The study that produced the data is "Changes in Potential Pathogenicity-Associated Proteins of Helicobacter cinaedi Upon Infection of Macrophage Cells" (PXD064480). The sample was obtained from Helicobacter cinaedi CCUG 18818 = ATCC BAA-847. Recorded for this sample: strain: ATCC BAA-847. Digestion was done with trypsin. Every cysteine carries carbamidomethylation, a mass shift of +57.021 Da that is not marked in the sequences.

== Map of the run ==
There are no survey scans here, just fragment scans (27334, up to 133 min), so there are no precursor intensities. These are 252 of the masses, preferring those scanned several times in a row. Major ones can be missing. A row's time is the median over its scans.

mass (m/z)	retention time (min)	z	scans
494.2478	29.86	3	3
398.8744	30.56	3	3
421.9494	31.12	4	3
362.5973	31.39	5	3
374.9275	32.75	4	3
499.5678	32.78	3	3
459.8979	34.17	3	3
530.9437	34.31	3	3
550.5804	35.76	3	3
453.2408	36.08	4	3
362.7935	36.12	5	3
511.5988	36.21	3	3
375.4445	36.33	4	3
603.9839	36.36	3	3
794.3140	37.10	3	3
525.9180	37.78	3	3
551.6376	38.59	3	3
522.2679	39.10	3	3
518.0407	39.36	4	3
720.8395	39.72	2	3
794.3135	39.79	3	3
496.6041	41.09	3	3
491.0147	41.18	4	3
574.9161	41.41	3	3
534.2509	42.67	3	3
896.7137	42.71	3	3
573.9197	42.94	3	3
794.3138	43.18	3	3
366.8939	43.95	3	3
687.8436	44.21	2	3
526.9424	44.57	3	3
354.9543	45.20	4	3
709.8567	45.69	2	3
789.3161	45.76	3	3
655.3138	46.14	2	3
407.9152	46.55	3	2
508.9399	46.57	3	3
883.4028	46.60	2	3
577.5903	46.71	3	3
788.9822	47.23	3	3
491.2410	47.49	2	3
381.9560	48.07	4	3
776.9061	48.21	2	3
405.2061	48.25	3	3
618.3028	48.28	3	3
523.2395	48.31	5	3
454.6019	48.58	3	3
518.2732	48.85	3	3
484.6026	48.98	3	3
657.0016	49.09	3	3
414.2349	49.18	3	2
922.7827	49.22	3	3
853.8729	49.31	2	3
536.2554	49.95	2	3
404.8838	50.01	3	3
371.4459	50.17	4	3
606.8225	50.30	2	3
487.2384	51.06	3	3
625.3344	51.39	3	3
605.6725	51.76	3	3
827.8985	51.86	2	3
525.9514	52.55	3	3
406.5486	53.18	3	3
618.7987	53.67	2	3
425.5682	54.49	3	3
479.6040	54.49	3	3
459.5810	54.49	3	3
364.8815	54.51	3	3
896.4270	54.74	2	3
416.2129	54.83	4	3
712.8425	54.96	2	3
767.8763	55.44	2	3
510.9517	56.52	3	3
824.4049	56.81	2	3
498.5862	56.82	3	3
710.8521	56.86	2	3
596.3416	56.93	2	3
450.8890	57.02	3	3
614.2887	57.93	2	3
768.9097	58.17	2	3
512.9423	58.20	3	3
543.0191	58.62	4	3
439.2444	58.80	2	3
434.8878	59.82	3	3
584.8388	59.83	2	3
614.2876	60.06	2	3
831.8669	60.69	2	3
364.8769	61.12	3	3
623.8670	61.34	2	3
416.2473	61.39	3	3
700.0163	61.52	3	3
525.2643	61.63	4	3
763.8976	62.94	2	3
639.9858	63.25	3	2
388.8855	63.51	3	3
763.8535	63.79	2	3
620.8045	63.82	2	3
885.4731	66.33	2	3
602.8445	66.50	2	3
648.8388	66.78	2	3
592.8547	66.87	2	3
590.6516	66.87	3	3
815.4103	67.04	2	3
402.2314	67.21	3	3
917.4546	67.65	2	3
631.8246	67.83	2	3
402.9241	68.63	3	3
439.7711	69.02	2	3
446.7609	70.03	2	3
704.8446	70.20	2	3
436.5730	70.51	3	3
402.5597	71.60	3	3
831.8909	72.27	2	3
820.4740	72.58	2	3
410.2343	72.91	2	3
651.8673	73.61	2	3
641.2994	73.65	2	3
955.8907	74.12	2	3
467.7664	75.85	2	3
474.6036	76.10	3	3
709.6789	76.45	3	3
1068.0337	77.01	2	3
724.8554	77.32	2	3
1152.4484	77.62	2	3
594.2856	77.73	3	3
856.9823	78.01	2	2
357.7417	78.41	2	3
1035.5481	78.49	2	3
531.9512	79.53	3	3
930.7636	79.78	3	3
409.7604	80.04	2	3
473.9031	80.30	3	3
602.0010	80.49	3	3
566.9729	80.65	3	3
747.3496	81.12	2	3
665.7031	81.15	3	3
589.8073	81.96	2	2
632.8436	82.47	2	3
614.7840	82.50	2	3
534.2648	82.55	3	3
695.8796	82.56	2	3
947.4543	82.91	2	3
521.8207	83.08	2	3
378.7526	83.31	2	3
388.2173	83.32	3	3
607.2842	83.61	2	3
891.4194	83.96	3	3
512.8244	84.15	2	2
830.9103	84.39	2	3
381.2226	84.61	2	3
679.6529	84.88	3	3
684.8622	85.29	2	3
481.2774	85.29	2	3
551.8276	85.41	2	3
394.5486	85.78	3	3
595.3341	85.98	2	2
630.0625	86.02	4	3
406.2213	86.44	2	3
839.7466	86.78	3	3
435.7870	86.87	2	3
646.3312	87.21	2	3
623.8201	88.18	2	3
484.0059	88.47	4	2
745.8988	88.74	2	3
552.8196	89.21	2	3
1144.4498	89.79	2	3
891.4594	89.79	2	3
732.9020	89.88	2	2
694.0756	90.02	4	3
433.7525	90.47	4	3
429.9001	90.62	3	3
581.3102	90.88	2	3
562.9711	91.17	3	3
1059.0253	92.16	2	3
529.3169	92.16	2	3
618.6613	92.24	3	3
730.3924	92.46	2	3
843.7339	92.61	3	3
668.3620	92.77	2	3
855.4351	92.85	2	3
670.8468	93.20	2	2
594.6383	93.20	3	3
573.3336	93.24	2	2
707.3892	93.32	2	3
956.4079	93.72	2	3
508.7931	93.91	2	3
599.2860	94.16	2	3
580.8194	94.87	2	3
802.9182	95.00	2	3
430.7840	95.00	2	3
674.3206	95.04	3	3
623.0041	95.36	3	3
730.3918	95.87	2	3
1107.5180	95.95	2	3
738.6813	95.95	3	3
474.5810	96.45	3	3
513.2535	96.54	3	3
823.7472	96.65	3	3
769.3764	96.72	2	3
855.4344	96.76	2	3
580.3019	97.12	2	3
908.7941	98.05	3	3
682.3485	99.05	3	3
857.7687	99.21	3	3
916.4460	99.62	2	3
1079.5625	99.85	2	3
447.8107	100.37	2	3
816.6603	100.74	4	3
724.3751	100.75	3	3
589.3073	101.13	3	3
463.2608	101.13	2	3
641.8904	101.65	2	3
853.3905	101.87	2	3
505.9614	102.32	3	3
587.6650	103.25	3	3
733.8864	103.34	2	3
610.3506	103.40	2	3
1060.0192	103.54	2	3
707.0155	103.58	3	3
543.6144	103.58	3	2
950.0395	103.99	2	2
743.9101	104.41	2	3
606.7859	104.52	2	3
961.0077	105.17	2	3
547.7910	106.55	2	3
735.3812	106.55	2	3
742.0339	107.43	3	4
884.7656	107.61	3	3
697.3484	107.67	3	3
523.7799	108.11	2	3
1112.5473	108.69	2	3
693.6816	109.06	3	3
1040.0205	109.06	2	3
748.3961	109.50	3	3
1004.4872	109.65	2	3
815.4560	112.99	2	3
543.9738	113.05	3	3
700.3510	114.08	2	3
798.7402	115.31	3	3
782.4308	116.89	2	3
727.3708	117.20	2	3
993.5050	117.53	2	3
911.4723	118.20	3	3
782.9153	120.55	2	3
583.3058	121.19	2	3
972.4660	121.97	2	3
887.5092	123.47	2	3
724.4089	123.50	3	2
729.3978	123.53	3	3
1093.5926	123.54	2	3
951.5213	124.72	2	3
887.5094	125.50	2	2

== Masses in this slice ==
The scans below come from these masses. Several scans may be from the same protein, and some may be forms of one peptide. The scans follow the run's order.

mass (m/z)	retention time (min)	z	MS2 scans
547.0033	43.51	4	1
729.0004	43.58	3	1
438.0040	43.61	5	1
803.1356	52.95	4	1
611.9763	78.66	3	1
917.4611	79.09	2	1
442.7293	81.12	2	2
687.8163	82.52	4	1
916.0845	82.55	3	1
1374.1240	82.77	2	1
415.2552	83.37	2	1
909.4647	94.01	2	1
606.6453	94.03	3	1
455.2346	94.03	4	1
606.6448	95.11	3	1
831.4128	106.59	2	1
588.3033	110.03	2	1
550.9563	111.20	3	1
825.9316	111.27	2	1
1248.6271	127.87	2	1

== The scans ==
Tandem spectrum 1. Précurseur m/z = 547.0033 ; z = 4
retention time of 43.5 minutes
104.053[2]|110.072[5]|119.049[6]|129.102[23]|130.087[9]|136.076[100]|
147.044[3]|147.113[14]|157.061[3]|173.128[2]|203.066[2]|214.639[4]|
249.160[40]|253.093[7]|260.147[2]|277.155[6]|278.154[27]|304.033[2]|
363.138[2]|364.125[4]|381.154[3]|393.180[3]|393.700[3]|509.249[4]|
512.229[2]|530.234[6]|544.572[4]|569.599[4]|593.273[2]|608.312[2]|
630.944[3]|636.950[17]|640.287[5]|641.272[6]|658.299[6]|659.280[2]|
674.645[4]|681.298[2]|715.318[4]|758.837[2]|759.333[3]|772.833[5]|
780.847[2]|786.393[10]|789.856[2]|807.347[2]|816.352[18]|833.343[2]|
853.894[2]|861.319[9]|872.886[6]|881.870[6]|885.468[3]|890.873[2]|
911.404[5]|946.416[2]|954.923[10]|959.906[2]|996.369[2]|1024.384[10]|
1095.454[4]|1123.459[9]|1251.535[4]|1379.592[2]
Ions assigned: [(136.076, "Y immonium"), (249.160, "a2"), (278.154, "y2"), (129.102, "y1-H2O"), (636.950, "y15+++"), (147.113, "y1"), (786.393, "y6"), (954.923, "y15++"), (130.087, "y1-NH3"), (253.093, "int. HD"), (658.299, "y5"), (641.272, "y5-NH3"), (277.155, "b2"), (530.234, "y4"), (640.287, "y5-H2O"), (911.404, "y14++"), (110.072, "H immonium"), (674.645, "y16+++"), (509.249, "int. KQHD"), (569.599, "y13+++"), (393.180, "y3"), (381.154, "int. QHD"), (393.700, "y6++"), (885.468, "y7"), (203.066, "int. SD"), (853.894, "y13++"), (946.416, "y15-NH3++"), (104.053, "M immonium"), (512.229, "y4-H2O")]
Peptide: YLSDEDREEYVKQHDMK
Probability correct: 99%

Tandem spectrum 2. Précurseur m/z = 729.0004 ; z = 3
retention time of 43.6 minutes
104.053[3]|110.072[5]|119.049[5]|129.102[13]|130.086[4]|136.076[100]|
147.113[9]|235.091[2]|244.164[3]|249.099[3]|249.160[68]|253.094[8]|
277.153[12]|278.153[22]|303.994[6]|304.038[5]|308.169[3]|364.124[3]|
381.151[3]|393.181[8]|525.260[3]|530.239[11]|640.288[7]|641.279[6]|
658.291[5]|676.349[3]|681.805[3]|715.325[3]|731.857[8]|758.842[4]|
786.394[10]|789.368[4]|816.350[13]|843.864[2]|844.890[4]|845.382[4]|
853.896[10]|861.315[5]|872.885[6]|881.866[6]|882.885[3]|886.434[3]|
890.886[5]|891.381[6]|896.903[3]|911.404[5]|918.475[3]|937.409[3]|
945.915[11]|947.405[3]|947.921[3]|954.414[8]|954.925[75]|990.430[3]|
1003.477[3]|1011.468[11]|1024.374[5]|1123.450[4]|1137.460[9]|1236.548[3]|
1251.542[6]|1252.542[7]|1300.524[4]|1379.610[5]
The same neutral mass as scan 1, in a different charge state and at about the same time. The peaks in common include that scan's y2, y3, y4, y5, y6, y13++, y14++ and y15++.
Ions assigned: [(136.076, "Y immonium"), (954.925, "y15++"), (249.160, "a2"), (278.153, "y2"), (129.102, "y1-H2O"), (277.153, "b2"), (1011.468, "y16++"), (945.915, "b15-NH3++"), (530.239, "y4"), (853.896, "y13++"), (786.394, "y6"), (147.113, "y1"), (1137.460, "b9"), (731.857, "y11++"), (253.094, "int. HD"), (954.414, "b15++"), (393.181, "y3"), (640.288, "y5-H2O"), (641.279, "y5-NH3"), (911.404, "y14++"), (110.072, "H immonium"), (658.291, "y5"), (130.086, "y1-NH3"), (845.382, "y13-NH3++"), (789.368, "y12++"), (844.890, "y13-H2O++"), (1300.524, "b10"), (896.903, "b14++"), (381.151, "int. QHD"), (990.430, "b8-H2O"), (104.053, "M immonium")]
Peptide: YLSDEDREEYVKQHDMK
Probability correct: 99%

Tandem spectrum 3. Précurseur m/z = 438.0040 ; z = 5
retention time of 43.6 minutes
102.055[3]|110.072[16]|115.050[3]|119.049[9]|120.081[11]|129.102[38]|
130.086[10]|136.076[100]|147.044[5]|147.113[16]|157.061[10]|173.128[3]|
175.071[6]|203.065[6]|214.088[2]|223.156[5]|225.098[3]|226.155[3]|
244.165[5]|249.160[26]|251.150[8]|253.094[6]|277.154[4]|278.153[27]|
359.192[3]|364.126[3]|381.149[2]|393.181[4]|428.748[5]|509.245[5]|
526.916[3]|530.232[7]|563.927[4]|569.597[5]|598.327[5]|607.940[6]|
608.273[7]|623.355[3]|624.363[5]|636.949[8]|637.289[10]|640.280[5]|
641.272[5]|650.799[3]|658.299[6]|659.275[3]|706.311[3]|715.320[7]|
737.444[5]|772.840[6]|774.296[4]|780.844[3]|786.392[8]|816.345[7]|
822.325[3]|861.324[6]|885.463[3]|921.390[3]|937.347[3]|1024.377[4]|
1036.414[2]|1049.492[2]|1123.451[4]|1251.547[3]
Ions assigned: [(136.076, "Y immonium"), (129.102, "y1-H2O"), (278.153, "y2"), (249.160, "a2"), (147.113, "y1"), (110.072, "H immonium"), (130.086, "y1-NH3"), (637.289, "y15+++ isotope"), (786.392, "y6"), (636.949, "y15+++"), (608.273, "y14+++ isotope"), (175.071, "int. SD-CO"), (607.940, "y14+++"), (253.094, "int. HD"), (658.299, "y5"), (203.065, "int. SD"), (641.272, "y5-NH3"), (569.597, "y13+++"), (509.245, "int. KQHD"), (277.154, "b2"), (393.181, "y3"), (102.055, "E immonium"), (225.098, "int. HD-CO"), (885.463, "y7"), (381.149, "int. QHD")]
Peptide: YLSDEDREEYVKQHDMK isolated at M+1
Probability correct: 99%

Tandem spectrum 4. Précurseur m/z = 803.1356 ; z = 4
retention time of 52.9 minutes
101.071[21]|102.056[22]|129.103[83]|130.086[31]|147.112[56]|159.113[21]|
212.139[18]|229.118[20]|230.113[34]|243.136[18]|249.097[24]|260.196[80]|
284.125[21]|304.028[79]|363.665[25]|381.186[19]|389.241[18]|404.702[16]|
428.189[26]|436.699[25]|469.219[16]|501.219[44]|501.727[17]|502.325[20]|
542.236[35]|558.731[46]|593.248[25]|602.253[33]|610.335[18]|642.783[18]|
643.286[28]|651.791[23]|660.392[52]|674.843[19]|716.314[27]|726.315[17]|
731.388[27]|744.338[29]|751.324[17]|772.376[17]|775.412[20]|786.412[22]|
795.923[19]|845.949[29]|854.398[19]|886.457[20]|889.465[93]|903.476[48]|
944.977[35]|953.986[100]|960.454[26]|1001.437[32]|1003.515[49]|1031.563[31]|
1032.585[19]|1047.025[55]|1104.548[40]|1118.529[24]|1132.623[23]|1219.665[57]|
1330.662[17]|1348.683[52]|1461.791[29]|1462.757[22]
Ions assigned: nothing assigned
Peptide: not identified

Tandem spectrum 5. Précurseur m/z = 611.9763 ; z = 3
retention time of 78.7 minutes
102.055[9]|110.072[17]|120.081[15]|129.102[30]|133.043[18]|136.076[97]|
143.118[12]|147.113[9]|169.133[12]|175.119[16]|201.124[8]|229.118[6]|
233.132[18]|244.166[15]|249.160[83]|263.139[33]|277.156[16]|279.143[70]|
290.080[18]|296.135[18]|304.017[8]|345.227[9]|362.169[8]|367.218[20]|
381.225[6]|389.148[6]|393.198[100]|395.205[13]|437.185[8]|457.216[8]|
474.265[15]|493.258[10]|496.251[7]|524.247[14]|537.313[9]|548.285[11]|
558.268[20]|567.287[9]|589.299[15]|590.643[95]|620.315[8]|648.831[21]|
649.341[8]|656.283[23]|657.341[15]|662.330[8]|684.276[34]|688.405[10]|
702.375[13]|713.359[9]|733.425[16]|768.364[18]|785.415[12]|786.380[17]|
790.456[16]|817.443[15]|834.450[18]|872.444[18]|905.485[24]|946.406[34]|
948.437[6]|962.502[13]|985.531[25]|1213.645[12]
Ions assigned: [(393.198, "b6++"), (590.643, "p-CH4SO+++"), (279.143, "b4++"), (985.531, "y9-CH4SO"), (558.268, "b9-NH3++"), (872.444, "y8-CH4SO"), (768.364, "b6-NH3"), (175.119, "y1"), (589.299, "y5"), (474.265, "y4"), (702.375, "y6"), (1213.645, "y11-CH4SO"), (785.415, "y7-CH4SO"), (493.258, "b8++"), (345.227, "y3"), (102.055, "E immonium")]
Peptide: RREDIDISM[Oxidation]LDELGR
Probability correct: 99%

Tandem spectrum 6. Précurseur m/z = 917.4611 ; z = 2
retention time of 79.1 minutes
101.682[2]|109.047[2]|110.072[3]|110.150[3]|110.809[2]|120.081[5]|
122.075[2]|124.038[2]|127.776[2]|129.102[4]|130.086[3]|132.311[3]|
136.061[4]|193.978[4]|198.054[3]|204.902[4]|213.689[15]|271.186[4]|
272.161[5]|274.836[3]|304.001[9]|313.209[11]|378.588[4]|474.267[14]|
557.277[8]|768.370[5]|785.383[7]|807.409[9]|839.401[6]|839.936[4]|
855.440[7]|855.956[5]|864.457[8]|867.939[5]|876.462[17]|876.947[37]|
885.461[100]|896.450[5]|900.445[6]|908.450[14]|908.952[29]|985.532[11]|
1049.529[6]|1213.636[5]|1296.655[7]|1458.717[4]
Ions assigned: [(885.461, "p-CH4SO++"), (908.952, "p-NH3++"), (908.450, "p-H2O++"), (474.267, "y4"), (313.209, "b2"), (985.532, "y9-CH4SO"), (807.409, "y14-CH4SO++"), (557.277, "b4"), (785.383, "b6"), (1296.655, "b11-CH4SO"), (1049.529, "y9"), (839.401, "y14++"), (768.370, "b6-NH3"), (1213.636, "y11-CH4SO")]
Peptide: RREDIDISM[Oxidation]LDELGR
Probability correct: 90%

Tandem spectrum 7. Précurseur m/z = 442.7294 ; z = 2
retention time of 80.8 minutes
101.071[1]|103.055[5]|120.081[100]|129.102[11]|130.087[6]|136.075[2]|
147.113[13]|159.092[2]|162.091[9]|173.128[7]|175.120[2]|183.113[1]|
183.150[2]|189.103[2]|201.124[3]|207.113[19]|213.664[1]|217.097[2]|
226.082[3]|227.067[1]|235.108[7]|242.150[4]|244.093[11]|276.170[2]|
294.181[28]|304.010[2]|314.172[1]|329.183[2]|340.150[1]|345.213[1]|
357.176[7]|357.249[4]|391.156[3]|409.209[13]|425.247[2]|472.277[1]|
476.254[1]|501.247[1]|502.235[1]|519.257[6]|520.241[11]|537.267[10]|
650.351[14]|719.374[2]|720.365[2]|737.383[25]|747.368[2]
Ions assigned: [(120.081, "F immonium"), (294.181, "y2"), (737.383, "y6"), (207.113, "a2"), (650.351, "y5"), (147.113, "y1"), (409.209, "y3"), (129.102, "y1-H2O"), (244.093, "int. QD"), (520.241, "y4-NH3"), (537.267, "y4"), (235.108, "b2"), (357.176, "int. IQD"), (173.128, "int. SI-CO"), (519.257, "y4-H2O"), (130.087, "y1-NH3"), (242.150, "int. IQ"), (201.124, "int. SI"), (276.170, "y2-H2O"), (719.374, "y6-H2O"), (217.097, "b2-H2O"), (329.183, "int. SIQ"), (101.071, "Q immonium"), (476.254, "b4"), (183.113, "int. SI-H2O")]
Peptide: FSIQDFK
Probability correct: 99%

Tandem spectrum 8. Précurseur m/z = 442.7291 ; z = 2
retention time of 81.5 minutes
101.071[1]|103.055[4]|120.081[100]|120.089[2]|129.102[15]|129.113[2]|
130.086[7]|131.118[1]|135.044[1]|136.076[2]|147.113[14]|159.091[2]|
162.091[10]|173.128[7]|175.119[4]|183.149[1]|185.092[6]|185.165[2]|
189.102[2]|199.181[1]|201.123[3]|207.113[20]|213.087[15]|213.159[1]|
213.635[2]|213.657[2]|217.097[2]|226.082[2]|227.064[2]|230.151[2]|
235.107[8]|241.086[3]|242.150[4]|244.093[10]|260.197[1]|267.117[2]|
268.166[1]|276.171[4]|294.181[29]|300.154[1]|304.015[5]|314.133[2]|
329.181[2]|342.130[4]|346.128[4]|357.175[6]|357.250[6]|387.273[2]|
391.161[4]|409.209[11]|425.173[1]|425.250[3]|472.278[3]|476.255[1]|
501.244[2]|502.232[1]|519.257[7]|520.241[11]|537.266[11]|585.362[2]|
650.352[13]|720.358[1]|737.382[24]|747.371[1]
The same precursor as scan 7. The peaks in common include scan 7's b2, b4, y1, y2, y3, y4, y5 and y6.
Ions assigned: [(120.081, "F immonium"), (294.181, "y2"), (737.382, "y6"), (207.113, "a2"), (129.102, "y1-H2O"), (147.113, "y1"), (650.352, "y5"), (409.209, "y3"), (520.241, "y4-NH3"), (537.266, "y4"), (244.093, "int. QD"), (235.107, "b2"), (173.128, "int. SI-CO"), (519.257, "y4-H2O"), (130.086, "y1-NH3"), (357.175, "int. IQD"), (391.161, "int. QDF"), (276.171, "y2-H2O"), (242.150, "int. IQ"), (201.123, "int. SI"), (217.097, "b2-H2O"), (329.181, "int. SIQ"), (476.255, "b4"), (720.358, "y6-NH3"), (101.071, "Q immonium")]
Peptide: FSIQDFK
Probability correct: 99%

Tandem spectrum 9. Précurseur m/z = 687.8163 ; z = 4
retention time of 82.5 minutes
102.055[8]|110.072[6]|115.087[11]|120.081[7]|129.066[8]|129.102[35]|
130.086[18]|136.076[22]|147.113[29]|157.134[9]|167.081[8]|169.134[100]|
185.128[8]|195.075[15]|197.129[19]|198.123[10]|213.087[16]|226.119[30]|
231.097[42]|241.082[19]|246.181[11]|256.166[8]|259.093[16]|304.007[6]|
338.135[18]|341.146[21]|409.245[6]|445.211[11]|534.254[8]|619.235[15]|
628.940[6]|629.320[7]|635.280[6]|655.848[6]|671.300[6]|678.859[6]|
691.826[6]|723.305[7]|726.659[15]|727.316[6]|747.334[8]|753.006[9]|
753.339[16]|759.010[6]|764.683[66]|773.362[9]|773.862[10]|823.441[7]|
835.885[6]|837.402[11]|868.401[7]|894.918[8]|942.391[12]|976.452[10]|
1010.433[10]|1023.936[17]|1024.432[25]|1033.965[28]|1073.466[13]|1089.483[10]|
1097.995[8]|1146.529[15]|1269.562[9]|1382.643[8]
Ions assigned: [(169.134, "int. PV-CO"), (764.683, "y18+++"), (231.097, "a2"), (129.102, "y1-H2O"), (226.119, "int. PQ"), (147.113, "y1"), (1033.965, "y16++"), (136.076, "Y immonium"), (341.146, "int. PQD"), (241.082, "b2-H2O"), (197.129, "int. PV"), (130.086, "y1-NH3"), (338.135, "b3-H2O"), (259.093, "b2"), (1146.529, "y18++"), (619.235, "int. PQDYD"), (246.181, "y2"), (837.402, "y13++"), (1089.483, "y17-NH3++"), (773.862, "b13-H2O++"), (976.452, "y15++"), (198.123, "int. PQ-CO"), (1269.562, "y10"), (773.362, "y12++"), (102.055, "a1"), (1382.643, "y11"), (747.334, "int. PQDYDK"), (534.254, "y8++"), (1097.995, "y17++"), (894.918, "y14++"), (409.245, "y3"), (691.826, "y11++"), (635.280, "y10++")]
Peptide: EEPVPQDYDKYLSDEDREEYVK isolated at M+2
Probability correct: 99%

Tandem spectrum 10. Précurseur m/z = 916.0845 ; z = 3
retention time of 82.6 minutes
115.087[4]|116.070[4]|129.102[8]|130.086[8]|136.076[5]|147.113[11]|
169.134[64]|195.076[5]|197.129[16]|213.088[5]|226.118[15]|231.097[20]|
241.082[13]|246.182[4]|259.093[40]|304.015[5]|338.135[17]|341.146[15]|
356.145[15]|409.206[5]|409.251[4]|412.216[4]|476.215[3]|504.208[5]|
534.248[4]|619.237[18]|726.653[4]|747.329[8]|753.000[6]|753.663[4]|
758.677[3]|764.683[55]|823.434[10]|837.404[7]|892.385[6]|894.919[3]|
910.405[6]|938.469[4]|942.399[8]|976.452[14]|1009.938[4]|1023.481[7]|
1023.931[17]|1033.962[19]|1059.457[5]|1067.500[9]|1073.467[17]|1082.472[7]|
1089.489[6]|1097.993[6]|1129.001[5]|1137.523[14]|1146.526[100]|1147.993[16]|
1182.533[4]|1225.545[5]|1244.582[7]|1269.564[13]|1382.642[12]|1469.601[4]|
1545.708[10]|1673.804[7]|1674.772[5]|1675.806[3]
Ions assigned: [(1146.526, "y18++"), (169.134, "int. PV-CO"), (259.093, "b2"), (231.097, "a2"), (1033.962, "y16++"), (619.237, "int. PQDYD"), (338.135, "b3-H2O"), (197.129, "int. PV"), (341.146, "int. PQD"), (356.145, "b3"), (226.118, "int. PQ"), (976.452, "y15++"), (1137.523, "y18-H2O++"), (241.082, "b2-H2O"), (1269.564, "y10"), (1382.642, "y11"), (147.113, "y1"), (1545.708, "y12"), (823.434, "y6"), (1067.500, "y8"), (129.102, "y1-H2O"), (747.329, "int. PQDYDK"), (130.086, "y1-NH3"), (837.404, "y13++"), (1673.804, "y13"), (1244.582, "y20++"), (1089.489, "y17-NH3++"), (910.405, "p-NH3+++"), (1097.993, "y17++"), (504.208, "int. PQDY"), (136.076, "Y immonium"), (534.248, "y8++"), (246.182, "y2"), (412.216, "y6++"), (1182.533, "y9"), (409.251, "y3"), (938.469, "y7"), (894.919, "y14++")]
Peptide: EEPVPQDYDKYLSDEDREEYVK
Probability correct: 99%

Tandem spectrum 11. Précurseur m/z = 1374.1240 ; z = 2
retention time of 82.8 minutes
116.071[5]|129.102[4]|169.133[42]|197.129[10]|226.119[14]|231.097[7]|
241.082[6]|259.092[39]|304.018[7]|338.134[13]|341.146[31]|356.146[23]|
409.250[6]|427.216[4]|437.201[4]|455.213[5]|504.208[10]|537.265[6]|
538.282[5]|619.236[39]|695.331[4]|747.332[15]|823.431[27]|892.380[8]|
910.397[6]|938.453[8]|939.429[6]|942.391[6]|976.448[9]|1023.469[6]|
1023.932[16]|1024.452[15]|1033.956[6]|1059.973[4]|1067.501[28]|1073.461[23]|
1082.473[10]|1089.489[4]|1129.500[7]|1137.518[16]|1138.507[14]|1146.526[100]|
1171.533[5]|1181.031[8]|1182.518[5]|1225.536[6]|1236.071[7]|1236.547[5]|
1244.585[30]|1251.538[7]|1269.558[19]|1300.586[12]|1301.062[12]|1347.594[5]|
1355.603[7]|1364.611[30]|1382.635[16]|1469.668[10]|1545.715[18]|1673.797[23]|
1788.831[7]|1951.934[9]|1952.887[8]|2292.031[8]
Ions assigned: [(1146.526, "y18++"), (169.133, "int. PV-CO"), (619.236, "int. PQDYD"), (259.092, "b2"), (341.146, "int. PQD"), (1364.611, "b11"), (1244.585, "y20++"), (1067.501, "y8"), (823.431, "y6"), (1073.461, "b9"), (1673.797, "y13"), (356.146, "b3"), (1269.558, "y10"), (1545.715, "y12"), (1382.635, "y11"), (1137.518, "y18-H2O++"), (747.332, "int. PQDYDK"), (226.119, "int. PQ"), (338.134, "b3-H2O"), (1300.586, "b21++"), (197.129, "int. PV"), (504.208, "int. PQDY"), (976.448, "y15++"), (938.453, "y7"), (2292.031, "y18"), (231.097, "a2"), (1788.831, "y14"), (1251.538, "y10-H2O"), (1236.071, "y20-NH3++"), (1033.956, "y16++"), (537.265, "int. PVPQD"), (241.082, "b2-H2O"), (409.250, "y3"), (538.282, "y4"), (455.213, "b4"), (1182.518, "y9"), (1347.594, "b11-NH3"), (1089.489, "y17-NH3++"), (427.216, "a4"), (437.201, "b4-H2O"), (129.102, "y1-H2O")]
Peptide: EEPVPQDYDKYLSDEDREEYVK isolated at M+1
Probability correct: 99%

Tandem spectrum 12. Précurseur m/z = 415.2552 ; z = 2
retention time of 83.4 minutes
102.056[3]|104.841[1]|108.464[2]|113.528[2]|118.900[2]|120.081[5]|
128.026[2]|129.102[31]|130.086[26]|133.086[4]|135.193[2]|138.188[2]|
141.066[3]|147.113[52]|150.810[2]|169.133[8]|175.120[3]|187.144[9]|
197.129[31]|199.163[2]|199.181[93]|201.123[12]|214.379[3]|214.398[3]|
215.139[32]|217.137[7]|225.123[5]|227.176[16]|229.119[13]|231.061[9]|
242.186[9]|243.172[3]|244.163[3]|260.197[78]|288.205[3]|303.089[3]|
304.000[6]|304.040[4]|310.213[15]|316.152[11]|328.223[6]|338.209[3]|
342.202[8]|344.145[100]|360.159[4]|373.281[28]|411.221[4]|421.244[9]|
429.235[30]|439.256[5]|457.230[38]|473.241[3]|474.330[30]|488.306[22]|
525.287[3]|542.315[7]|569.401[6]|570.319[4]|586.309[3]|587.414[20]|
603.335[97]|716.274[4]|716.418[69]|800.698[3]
Ions assigned: [(344.145, "int. LDD"), (603.335, "y5"), (199.181, "a2"), (260.197, "y2"), (716.418, "y6"), (147.113, "y1"), (457.230, "b4"), (129.102, "y1-H2O"), (429.235, "a4"), (373.281, "y3"), (130.086, "y1-NH3"), (488.306, "y4"), (227.176, "b2"), (229.119, "int. LD"), (201.123, "int. LD-CO"), (231.061, "int. DD"), (242.186, "y2-H2O"), (342.202, "b3"), (542.315, "a5"), (570.319, "b5"), (586.309, "y5-NH3"), (243.172, "y2-NH3")]
Peptide: LLDDIIK
Probability correct: 99%

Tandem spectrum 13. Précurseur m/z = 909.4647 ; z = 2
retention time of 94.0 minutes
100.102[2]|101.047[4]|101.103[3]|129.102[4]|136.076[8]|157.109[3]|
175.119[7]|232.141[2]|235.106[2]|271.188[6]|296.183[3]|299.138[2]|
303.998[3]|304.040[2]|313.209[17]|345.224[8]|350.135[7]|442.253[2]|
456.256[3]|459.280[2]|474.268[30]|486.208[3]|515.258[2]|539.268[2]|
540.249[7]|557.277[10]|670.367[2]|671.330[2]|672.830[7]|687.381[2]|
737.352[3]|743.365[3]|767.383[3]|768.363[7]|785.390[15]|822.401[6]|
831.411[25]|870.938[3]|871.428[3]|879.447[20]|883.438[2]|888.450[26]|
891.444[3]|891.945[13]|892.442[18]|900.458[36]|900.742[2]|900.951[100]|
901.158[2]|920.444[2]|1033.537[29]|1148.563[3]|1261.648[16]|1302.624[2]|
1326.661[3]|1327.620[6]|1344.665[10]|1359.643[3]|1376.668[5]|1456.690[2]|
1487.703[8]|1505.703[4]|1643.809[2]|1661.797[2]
Relative to scan 5, this peptide measures about 15.99 Da lighter. Recurring here: that scan's y1, y3 and y4.
Ions assigned: [(900.951, "p-NH3++"), (900.458, "p-H2O++"), (474.268, "y4"), (1033.537, "y9"), (831.411, "y14++"), (313.209, "b2"), (1261.648, "y11"), (785.390, "b6"), (557.277, "b4"), (1344.665, "b11"), (345.224, "y3"), (1487.703, "y13-H2O"), (768.363, "b6-NH3"), (672.830, "b11++"), (175.119, "y1"), (540.249, "b4-NH3"), (1327.620, "b11-NH3"), (822.401, "b14++"), (1376.668, "y12"), (1505.703, "y13"), (296.183, "b2-NH3"), (737.352, "b12++"), (1359.643, "y12-NH3"), (767.383, "b6-H2O"), (157.109, "y1-H2O"), (1326.661, "b11-H2O"), (1148.563, "y10"), (456.256, "y4-H2O"), (1661.797, "y14"), (1643.809, "b14"), (920.444, "y8"), (232.141, "y2"), (442.253, "b3"), (670.367, "b5"), (1456.690, "b12-NH3"), (539.268, "b4-H2O")]
Peptide: RREDIDISMLDELGR
Probability correct: 99%

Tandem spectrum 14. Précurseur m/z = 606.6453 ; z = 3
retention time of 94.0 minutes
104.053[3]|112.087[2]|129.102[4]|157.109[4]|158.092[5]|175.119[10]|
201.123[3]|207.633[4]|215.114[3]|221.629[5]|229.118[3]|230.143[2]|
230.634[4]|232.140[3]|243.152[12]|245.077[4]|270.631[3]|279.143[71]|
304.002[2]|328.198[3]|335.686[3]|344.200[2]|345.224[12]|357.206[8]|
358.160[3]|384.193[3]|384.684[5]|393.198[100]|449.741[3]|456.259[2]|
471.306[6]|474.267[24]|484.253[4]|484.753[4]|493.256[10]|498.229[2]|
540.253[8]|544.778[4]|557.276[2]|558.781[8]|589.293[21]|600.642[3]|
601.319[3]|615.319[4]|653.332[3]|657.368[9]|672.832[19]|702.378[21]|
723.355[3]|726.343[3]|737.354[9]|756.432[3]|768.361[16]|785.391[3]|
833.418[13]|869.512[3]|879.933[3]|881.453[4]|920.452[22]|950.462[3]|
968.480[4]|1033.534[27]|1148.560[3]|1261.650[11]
Same neutral mass as scan 13, in a different charge state and at about the same time. The peaks in common include scan 13's y1, y2, y3, y4, y8, y9, y10 and y11.
Ions assigned: [(393.198, "b6++"), (279.143, "b4++"), (1033.534, "y9"), (474.267, "y4"), (920.452, "y8"), (702.378, "y6"), (589.293, "y5"), (672.832, "b11++"), (768.361, "b6-NH3"), (833.418, "y7"), (345.224, "y3"), (1261.650, "y11"), (175.119, "y1"), (493.256, "b8++"), (737.354, "b12++"), (540.253, "b4-NH3"), (558.781, "b9++"), (384.684, "b6-NH3++"), (158.092, "y1-NH3"), (221.629, "b3++"), (245.077, "int. ED"), (615.319, "b10++"), (484.753, "b8-H2O++ isotope"), (881.453, "b7-NH3"), (157.109, "b2++"), (968.480, "b8-NH3"), (484.253, "b8-H2O++"), (653.332, "b5-NH3"), (449.741, "b7++"), (104.053, "M immonium"), (785.391, "b6"), (335.686, "b5++"), (270.631, "b4-NH3++"), (600.642, "p-H2O+++"), (358.160, "int. EDI"), (328.198, "y3-NH3"), (1148.560, "y10"), (384.193, "b6-H2O++"), (215.114, "y2-NH3"), (201.123, "int. IS"), (232.140, "y2"), (229.118, "int. DI"), (112.087, "R-NH3 immonium"), (456.259, "y4-H2O"), (557.276, "b4")]
Peptide: RREDIDISMLDELGR
Probability correct: 99%

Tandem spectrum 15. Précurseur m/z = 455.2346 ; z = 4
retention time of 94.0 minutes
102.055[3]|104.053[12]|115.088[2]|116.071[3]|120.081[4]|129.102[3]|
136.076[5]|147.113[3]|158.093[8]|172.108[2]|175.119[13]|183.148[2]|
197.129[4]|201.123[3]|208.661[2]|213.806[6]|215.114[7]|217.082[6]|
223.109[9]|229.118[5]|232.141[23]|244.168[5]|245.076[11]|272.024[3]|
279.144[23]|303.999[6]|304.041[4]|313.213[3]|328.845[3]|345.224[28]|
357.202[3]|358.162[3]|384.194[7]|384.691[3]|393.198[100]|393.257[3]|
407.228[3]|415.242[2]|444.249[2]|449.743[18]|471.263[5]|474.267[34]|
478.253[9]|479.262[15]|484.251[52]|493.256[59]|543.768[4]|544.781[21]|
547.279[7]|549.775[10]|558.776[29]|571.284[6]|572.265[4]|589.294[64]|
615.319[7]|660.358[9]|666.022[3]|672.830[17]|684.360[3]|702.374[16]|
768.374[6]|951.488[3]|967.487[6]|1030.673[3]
The same neutral mass as scan 14, at another charge and at about the same time. Recurring here: scan 14's b10++, b11++, y1, y2, y3, y4, y5 and y6.
Ions assigned: [(393.198, "b6++"), (589.294, "y5"), (493.256, "b8++"), (484.251, "b8-H2O++"), (474.267, "y4"), (558.776, "b9++"), (345.224, "y3"), (232.141, "y2"), (279.144, "b4++"), (449.743, "b7++"), (672.830, "b11++"), (702.374, "y6"), (175.119, "y1"), (104.053, "M immonium"), (245.076, "int. ED"), (549.775, "b9-H2O++"), (158.093, "y1-NH3"), (215.114, "y2-NH3"), (615.319, "b10++"), (384.194, "b6-H2O++"), (571.284, "y5-H2O"), (217.082, "int. ED-CO"), (967.487, "b8-H2O"), (229.118, "int. DI"), (572.265, "y5-NH3"), (201.123, "int. IS"), (102.055, "E immonium"), (358.162, "int. EDI"), (313.213, "b2")]
Peptide: RREDIDISMLDELGR
Probability correct: 99%

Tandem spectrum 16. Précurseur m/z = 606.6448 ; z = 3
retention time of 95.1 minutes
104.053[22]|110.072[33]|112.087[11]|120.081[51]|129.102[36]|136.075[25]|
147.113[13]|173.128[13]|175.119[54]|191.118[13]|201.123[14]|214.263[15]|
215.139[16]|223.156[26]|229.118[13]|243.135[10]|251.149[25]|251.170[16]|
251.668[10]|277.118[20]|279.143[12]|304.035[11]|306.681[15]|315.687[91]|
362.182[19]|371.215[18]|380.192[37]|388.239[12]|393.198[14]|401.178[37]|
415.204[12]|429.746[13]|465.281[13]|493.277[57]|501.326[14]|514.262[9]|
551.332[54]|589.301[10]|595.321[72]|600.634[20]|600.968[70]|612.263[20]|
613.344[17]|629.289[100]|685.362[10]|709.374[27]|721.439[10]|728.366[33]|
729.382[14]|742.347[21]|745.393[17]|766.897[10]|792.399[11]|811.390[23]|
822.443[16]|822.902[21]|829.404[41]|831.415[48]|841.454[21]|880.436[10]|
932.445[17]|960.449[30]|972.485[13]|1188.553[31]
Ions assigned: nothing assigned
Peptide: unassigned

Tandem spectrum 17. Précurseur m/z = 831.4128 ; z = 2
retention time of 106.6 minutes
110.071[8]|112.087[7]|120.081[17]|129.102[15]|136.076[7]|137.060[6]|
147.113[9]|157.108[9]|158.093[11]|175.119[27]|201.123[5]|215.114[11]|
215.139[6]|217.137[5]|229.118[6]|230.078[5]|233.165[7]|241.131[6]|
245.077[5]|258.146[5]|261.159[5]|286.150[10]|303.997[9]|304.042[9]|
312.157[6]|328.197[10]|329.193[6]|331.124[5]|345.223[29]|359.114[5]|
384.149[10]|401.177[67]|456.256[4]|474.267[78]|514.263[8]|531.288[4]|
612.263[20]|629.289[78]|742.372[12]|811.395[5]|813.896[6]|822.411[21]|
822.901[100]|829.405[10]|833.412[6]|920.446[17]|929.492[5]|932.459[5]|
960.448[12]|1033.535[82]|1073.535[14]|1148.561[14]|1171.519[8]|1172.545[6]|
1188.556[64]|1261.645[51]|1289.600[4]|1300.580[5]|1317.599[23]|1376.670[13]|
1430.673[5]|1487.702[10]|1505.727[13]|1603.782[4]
Relative to scan 15, this peptide measures about 156.10 Da lighter. The peaks in common include that scan's y1, y3 and y4.
Ions assigned: [(822.901, "p-NH3++"), (1033.535, "y9"), (474.267, "y4"), (629.289, "b5"), (401.177, "b3"), (1188.556, "b10"), (1261.645, "y11"), (345.223, "y3"), (175.119, "y1"), (1317.599, "b11"), (822.411, "p-H2O++"), (612.263, "b5-NH3"), (920.446, "y8"), (1148.561, "y10"), (1073.535, "b9"), (1376.670, "y12"), (1505.727, "y13"), (742.372, "b6"), (960.448, "b8"), (215.114, "y2-NH3"), (158.093, "y1-NH3"), (1487.702, "b13"), (384.149, "b3-NH3"), (286.150, "b2"), (328.197, "y3-NH3"), (829.405, "b7"), (157.108, "y1-H2O"), (1171.519, "b10-NH3"), (514.263, "b4"), (112.087, "R-NH3 immonium"), (229.118, "int. DI"), (833.412, "y7"), (1300.580, "b11-NH3"), (811.395, "b7-H2O"), (201.123, "int. IS"), (1430.673, "b12"), (245.077, "int. ED"), (1289.600, "a11"), (456.256, "y4-H2O")]
Peptide: REDIDISMLDELGR
Probability correct: 99%

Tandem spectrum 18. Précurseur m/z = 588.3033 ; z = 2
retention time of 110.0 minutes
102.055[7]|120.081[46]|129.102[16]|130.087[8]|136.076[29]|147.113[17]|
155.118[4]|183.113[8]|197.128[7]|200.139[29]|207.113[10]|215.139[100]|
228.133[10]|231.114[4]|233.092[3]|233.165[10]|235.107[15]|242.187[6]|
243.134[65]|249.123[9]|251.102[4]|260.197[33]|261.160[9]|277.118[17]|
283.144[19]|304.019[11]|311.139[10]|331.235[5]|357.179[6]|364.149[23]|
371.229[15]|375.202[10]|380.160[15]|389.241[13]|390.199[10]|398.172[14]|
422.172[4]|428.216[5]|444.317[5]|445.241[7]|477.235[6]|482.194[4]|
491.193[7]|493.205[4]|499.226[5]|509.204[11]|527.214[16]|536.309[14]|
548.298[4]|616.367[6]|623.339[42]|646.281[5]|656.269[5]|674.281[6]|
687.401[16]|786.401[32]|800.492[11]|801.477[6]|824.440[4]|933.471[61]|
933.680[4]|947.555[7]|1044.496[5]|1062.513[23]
Ions assigned: [(215.139, "a2"), (243.134, "b2"), (933.471, "y7"), (120.081, "F immonium"), (623.339, "y5"), (260.197, "y2"), (786.401, "y6"), (136.076, "Y immonium"), (364.149, "int. SFE"), (1062.513, "y8"), (283.144, "int. FY-CO"), (147.113, "y1"), (277.118, "int. EF"), (527.214, "int. EFYS"), (129.102, "y1-H2O"), (371.229, "y3-H2O"), (380.160, "int. FYS-H2O"), (235.107, "int. SF"), (536.309, "y4"), (398.172, "int. FYS"), (389.241, "y3"), (311.139, "int. FY"), (207.113, "int. SF-CO"), (390.199, "b3"), (249.123, "int. EF-CO"), (130.087, "y1-NH3"), (102.055, "E immonium"), (477.235, "int. SFEL"), (242.187, "y2-H2O"), (1044.496, "y8-H2O"), (251.102, "int. YS"), (233.092, "int. YS-H2O")]
Peptide: IEFYSFELK
Probability correct: 99%

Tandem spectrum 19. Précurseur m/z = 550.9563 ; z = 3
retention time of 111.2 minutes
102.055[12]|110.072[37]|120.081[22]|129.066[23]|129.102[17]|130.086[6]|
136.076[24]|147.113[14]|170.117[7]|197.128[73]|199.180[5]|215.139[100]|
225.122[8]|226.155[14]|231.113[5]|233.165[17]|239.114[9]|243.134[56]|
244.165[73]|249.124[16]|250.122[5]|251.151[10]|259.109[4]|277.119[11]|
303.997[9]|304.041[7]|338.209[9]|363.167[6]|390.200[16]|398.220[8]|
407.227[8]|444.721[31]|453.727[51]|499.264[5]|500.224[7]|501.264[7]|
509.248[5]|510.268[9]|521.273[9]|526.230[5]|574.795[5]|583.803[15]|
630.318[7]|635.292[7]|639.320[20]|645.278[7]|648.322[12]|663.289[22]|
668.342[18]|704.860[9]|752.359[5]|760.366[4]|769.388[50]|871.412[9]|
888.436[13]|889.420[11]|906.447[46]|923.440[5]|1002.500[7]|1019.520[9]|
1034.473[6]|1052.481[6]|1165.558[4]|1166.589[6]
Ions assigned: [(215.139, "a2"), (244.165, "y2"), (243.134, "b2"), (453.727, "y7++"), (769.388, "y6"), (906.447, "y7"), (110.072, "H immonium"), (444.721, "y7-H2O++"), (136.076, "Y immonium"), (120.081, "F immonium"), (639.320, "y10-H2O++"), (668.342, "y5"), (129.102, "y1-H2O"), (249.124, "int. TF"), (390.200, "y3-NH3"), (583.803, "y9++"), (147.113, "y1"), (226.155, "y2-H2O"), (888.436, "y7-H2O"), (102.055, "a1"), (648.322, "y10++"), (889.420, "y7-NH3"), (277.119, "int. EF"), (251.151, "int. IH"), (1019.520, "y8"), (239.114, "int. HT"), (521.273, "y4"), (510.268, "y8++"), (704.860, "y11++"), (338.209, "b3-H2O"), (407.227, "y3"), (225.122, "b2-H2O"), (398.220, "int. FIH"), (501.264, "y8-H2O++"), (1002.500, "y8-NH3"), (500.224, "int. HTFN"), (130.086, "y1-NH3"), (1166.589, "y9"), (363.167, "int. TFN"), (231.113, "int. TF-H2O"), (526.230, "int. TFNY"), (499.264, "int. FIHT"), (574.795, "y9-H2O++"), (752.359, "y6-NH3"), (259.109, "int. EF-H2O")]
Peptide: EILEFIHTFNYPK
Probability correct: 99%

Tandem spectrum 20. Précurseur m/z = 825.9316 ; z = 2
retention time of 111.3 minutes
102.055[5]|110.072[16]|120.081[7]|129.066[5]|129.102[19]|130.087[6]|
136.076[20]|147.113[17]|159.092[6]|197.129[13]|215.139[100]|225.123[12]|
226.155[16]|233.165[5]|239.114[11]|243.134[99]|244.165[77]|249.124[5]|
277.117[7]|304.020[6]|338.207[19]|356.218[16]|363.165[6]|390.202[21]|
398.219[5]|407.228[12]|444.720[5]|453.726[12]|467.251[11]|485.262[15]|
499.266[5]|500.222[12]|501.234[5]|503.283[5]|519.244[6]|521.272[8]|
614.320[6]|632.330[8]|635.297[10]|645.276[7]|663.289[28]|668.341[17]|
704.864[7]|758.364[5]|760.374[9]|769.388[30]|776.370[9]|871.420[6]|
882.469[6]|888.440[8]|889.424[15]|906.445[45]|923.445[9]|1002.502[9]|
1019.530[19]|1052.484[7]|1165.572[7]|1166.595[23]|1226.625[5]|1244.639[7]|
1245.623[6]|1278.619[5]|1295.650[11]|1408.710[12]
Same neutral mass as scan 19, in a different charge state and at about the same time. The peaks in common include scan 19's y4, y5, y6, y7, y7++, y8, y9 and y11++.
Ions assigned: [(215.139, "a2"), (243.134, "b2"), (244.165, "y2"), (906.445, "y7"), (769.388, "y6"), (1166.595, "y9"), (390.202, "y3-NH3"), (136.076, "Y immonium"), (129.102, "y1-H2O"), (1019.530, "y8"), (338.207, "b3-H2O"), (147.113, "y1"), (668.341, "y5"), (226.155, "y2-H2O"), (110.072, "H immonium"), (356.218, "b3"), (889.424, "y7-NH3"), (485.262, "b4"), (407.228, "y3"), (1408.710, "y11"), (225.123, "b2-H2O"), (453.726, "y7++"), (500.222, "int. HTFN"), (467.251, "b4-H2O"), (1295.650, "y10"), (239.114, "int. HT"), (1002.502, "y8-NH3"), (888.440, "y7-H2O"), (632.330, "b5"), (521.272, "y4"), (277.117, "int. EF"), (120.081, "F immonium"), (704.864, "y11++"), (1244.639, "b10"), (130.087, "y1-NH3"), (614.320, "b5-H2O"), (363.165, "int. TFN"), (882.469, "b7"), (444.720, "y7-H2O++"), (398.219, "int. FIH"), (102.055, "a1"), (1226.625, "b10-H2O"), (503.283, "int. ILEF"), (499.266, "int. FIHT"), (249.124, "int. TF"), (1278.619, "y10-NH3")]
Peptide: EILEFIHTFNYPK
Probability correct: 99%

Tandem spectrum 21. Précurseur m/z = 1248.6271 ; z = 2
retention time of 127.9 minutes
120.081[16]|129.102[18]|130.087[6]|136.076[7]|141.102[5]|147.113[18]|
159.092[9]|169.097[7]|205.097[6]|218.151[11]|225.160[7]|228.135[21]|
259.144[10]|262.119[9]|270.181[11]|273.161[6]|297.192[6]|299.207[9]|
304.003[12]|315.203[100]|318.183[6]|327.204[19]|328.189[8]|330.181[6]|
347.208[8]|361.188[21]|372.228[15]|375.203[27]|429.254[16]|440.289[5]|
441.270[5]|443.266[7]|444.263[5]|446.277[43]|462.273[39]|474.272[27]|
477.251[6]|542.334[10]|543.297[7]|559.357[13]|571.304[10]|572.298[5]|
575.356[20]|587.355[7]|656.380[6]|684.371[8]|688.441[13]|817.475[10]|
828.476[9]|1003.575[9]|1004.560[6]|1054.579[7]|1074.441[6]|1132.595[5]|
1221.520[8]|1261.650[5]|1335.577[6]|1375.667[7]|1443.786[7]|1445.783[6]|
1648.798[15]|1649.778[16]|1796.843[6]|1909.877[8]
Ions assigned: [(315.203, "y3"), (446.277, "a5"), (462.273, "y4"), (375.203, "b4"), (474.272, "b5"), (228.135, "int. IN"), (575.356, "y5"), (327.204, "int. VIN"), (129.102, "y1-H2O"), (147.113, "y1"), (120.081, "F immonium"), (1648.798, "y14"), (688.441, "y6"), (218.151, "y2"), (270.181, "int. IGV"), (817.475, "y7"), (262.119, "int. NF"), (159.092, "W immonium"), (684.371, "b7-NH3"), (347.208, "a4"), (587.355, "b6"), (169.097, "int. PA"), (205.097, "b2"), (130.087, "y1-NH3"), (297.192, "y3-H2O"), (318.183, "b3"), (141.102, "int. PA-CO"), (444.263, "y4-H2O"), (1132.595, "y9"), (1261.650, "y10")]
Peptide: FGIGVINFGTDNEEWEILFPAK
Probability correct: 99%

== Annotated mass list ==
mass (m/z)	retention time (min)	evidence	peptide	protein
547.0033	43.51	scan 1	YLSDEDREEYVKQHDMK	hrgA
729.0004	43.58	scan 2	YLSDEDREEYVKQHDMK	hrgA
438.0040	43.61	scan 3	YLSDEDREEYVKQHDMK isolated at M+1	hrgA
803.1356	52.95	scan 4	unassigned	-
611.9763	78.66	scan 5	RREDIDISM[Oxidation]LDELGR	hrgA
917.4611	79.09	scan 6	RREDIDISM[Oxidation]LDELGR	hrgA
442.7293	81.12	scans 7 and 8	FSIQDFK	hrgA
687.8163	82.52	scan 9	EEPVPQDYDKYLSDEDREEYVK isolated at M+2	hrgA
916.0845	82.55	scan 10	EEPVPQDYDKYLSDEDREEYVK	hrgA
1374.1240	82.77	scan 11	EEPVPQDYDKYLSDEDREEYVK isolated at M+1	hrgA
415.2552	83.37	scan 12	LLDDIIK	hrgA
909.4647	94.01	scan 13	RREDIDISMLDELGR	hrgA
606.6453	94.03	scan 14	RREDIDISMLDELGR	hrgA
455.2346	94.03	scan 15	RREDIDISMLDELGR	hrgA
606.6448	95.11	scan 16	unassigned	-
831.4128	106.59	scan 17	REDIDISMLDELGR	hrgA
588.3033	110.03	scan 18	IEFYSFELK	hrgA
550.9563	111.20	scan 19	EILEFIHTFNYPK	hrgA
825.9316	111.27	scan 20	EILEFIHTFNYPK	hrgA
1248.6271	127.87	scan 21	FGIGVINFGTDNEEWEILFPAK	hrgA

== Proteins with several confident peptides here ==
- Scans 1, 2, 3, 5, 6, 7, 8, 9, 10, 11, 12, 13, 14, 15, 17, 18, 19, 20 and 21: 9 peptides of HrgA protein (hrgA, A0AAI8MQ74). These scans cover residues 151-157, 164-185, 234-270, 278-284 and 291-317 of its 322 residues.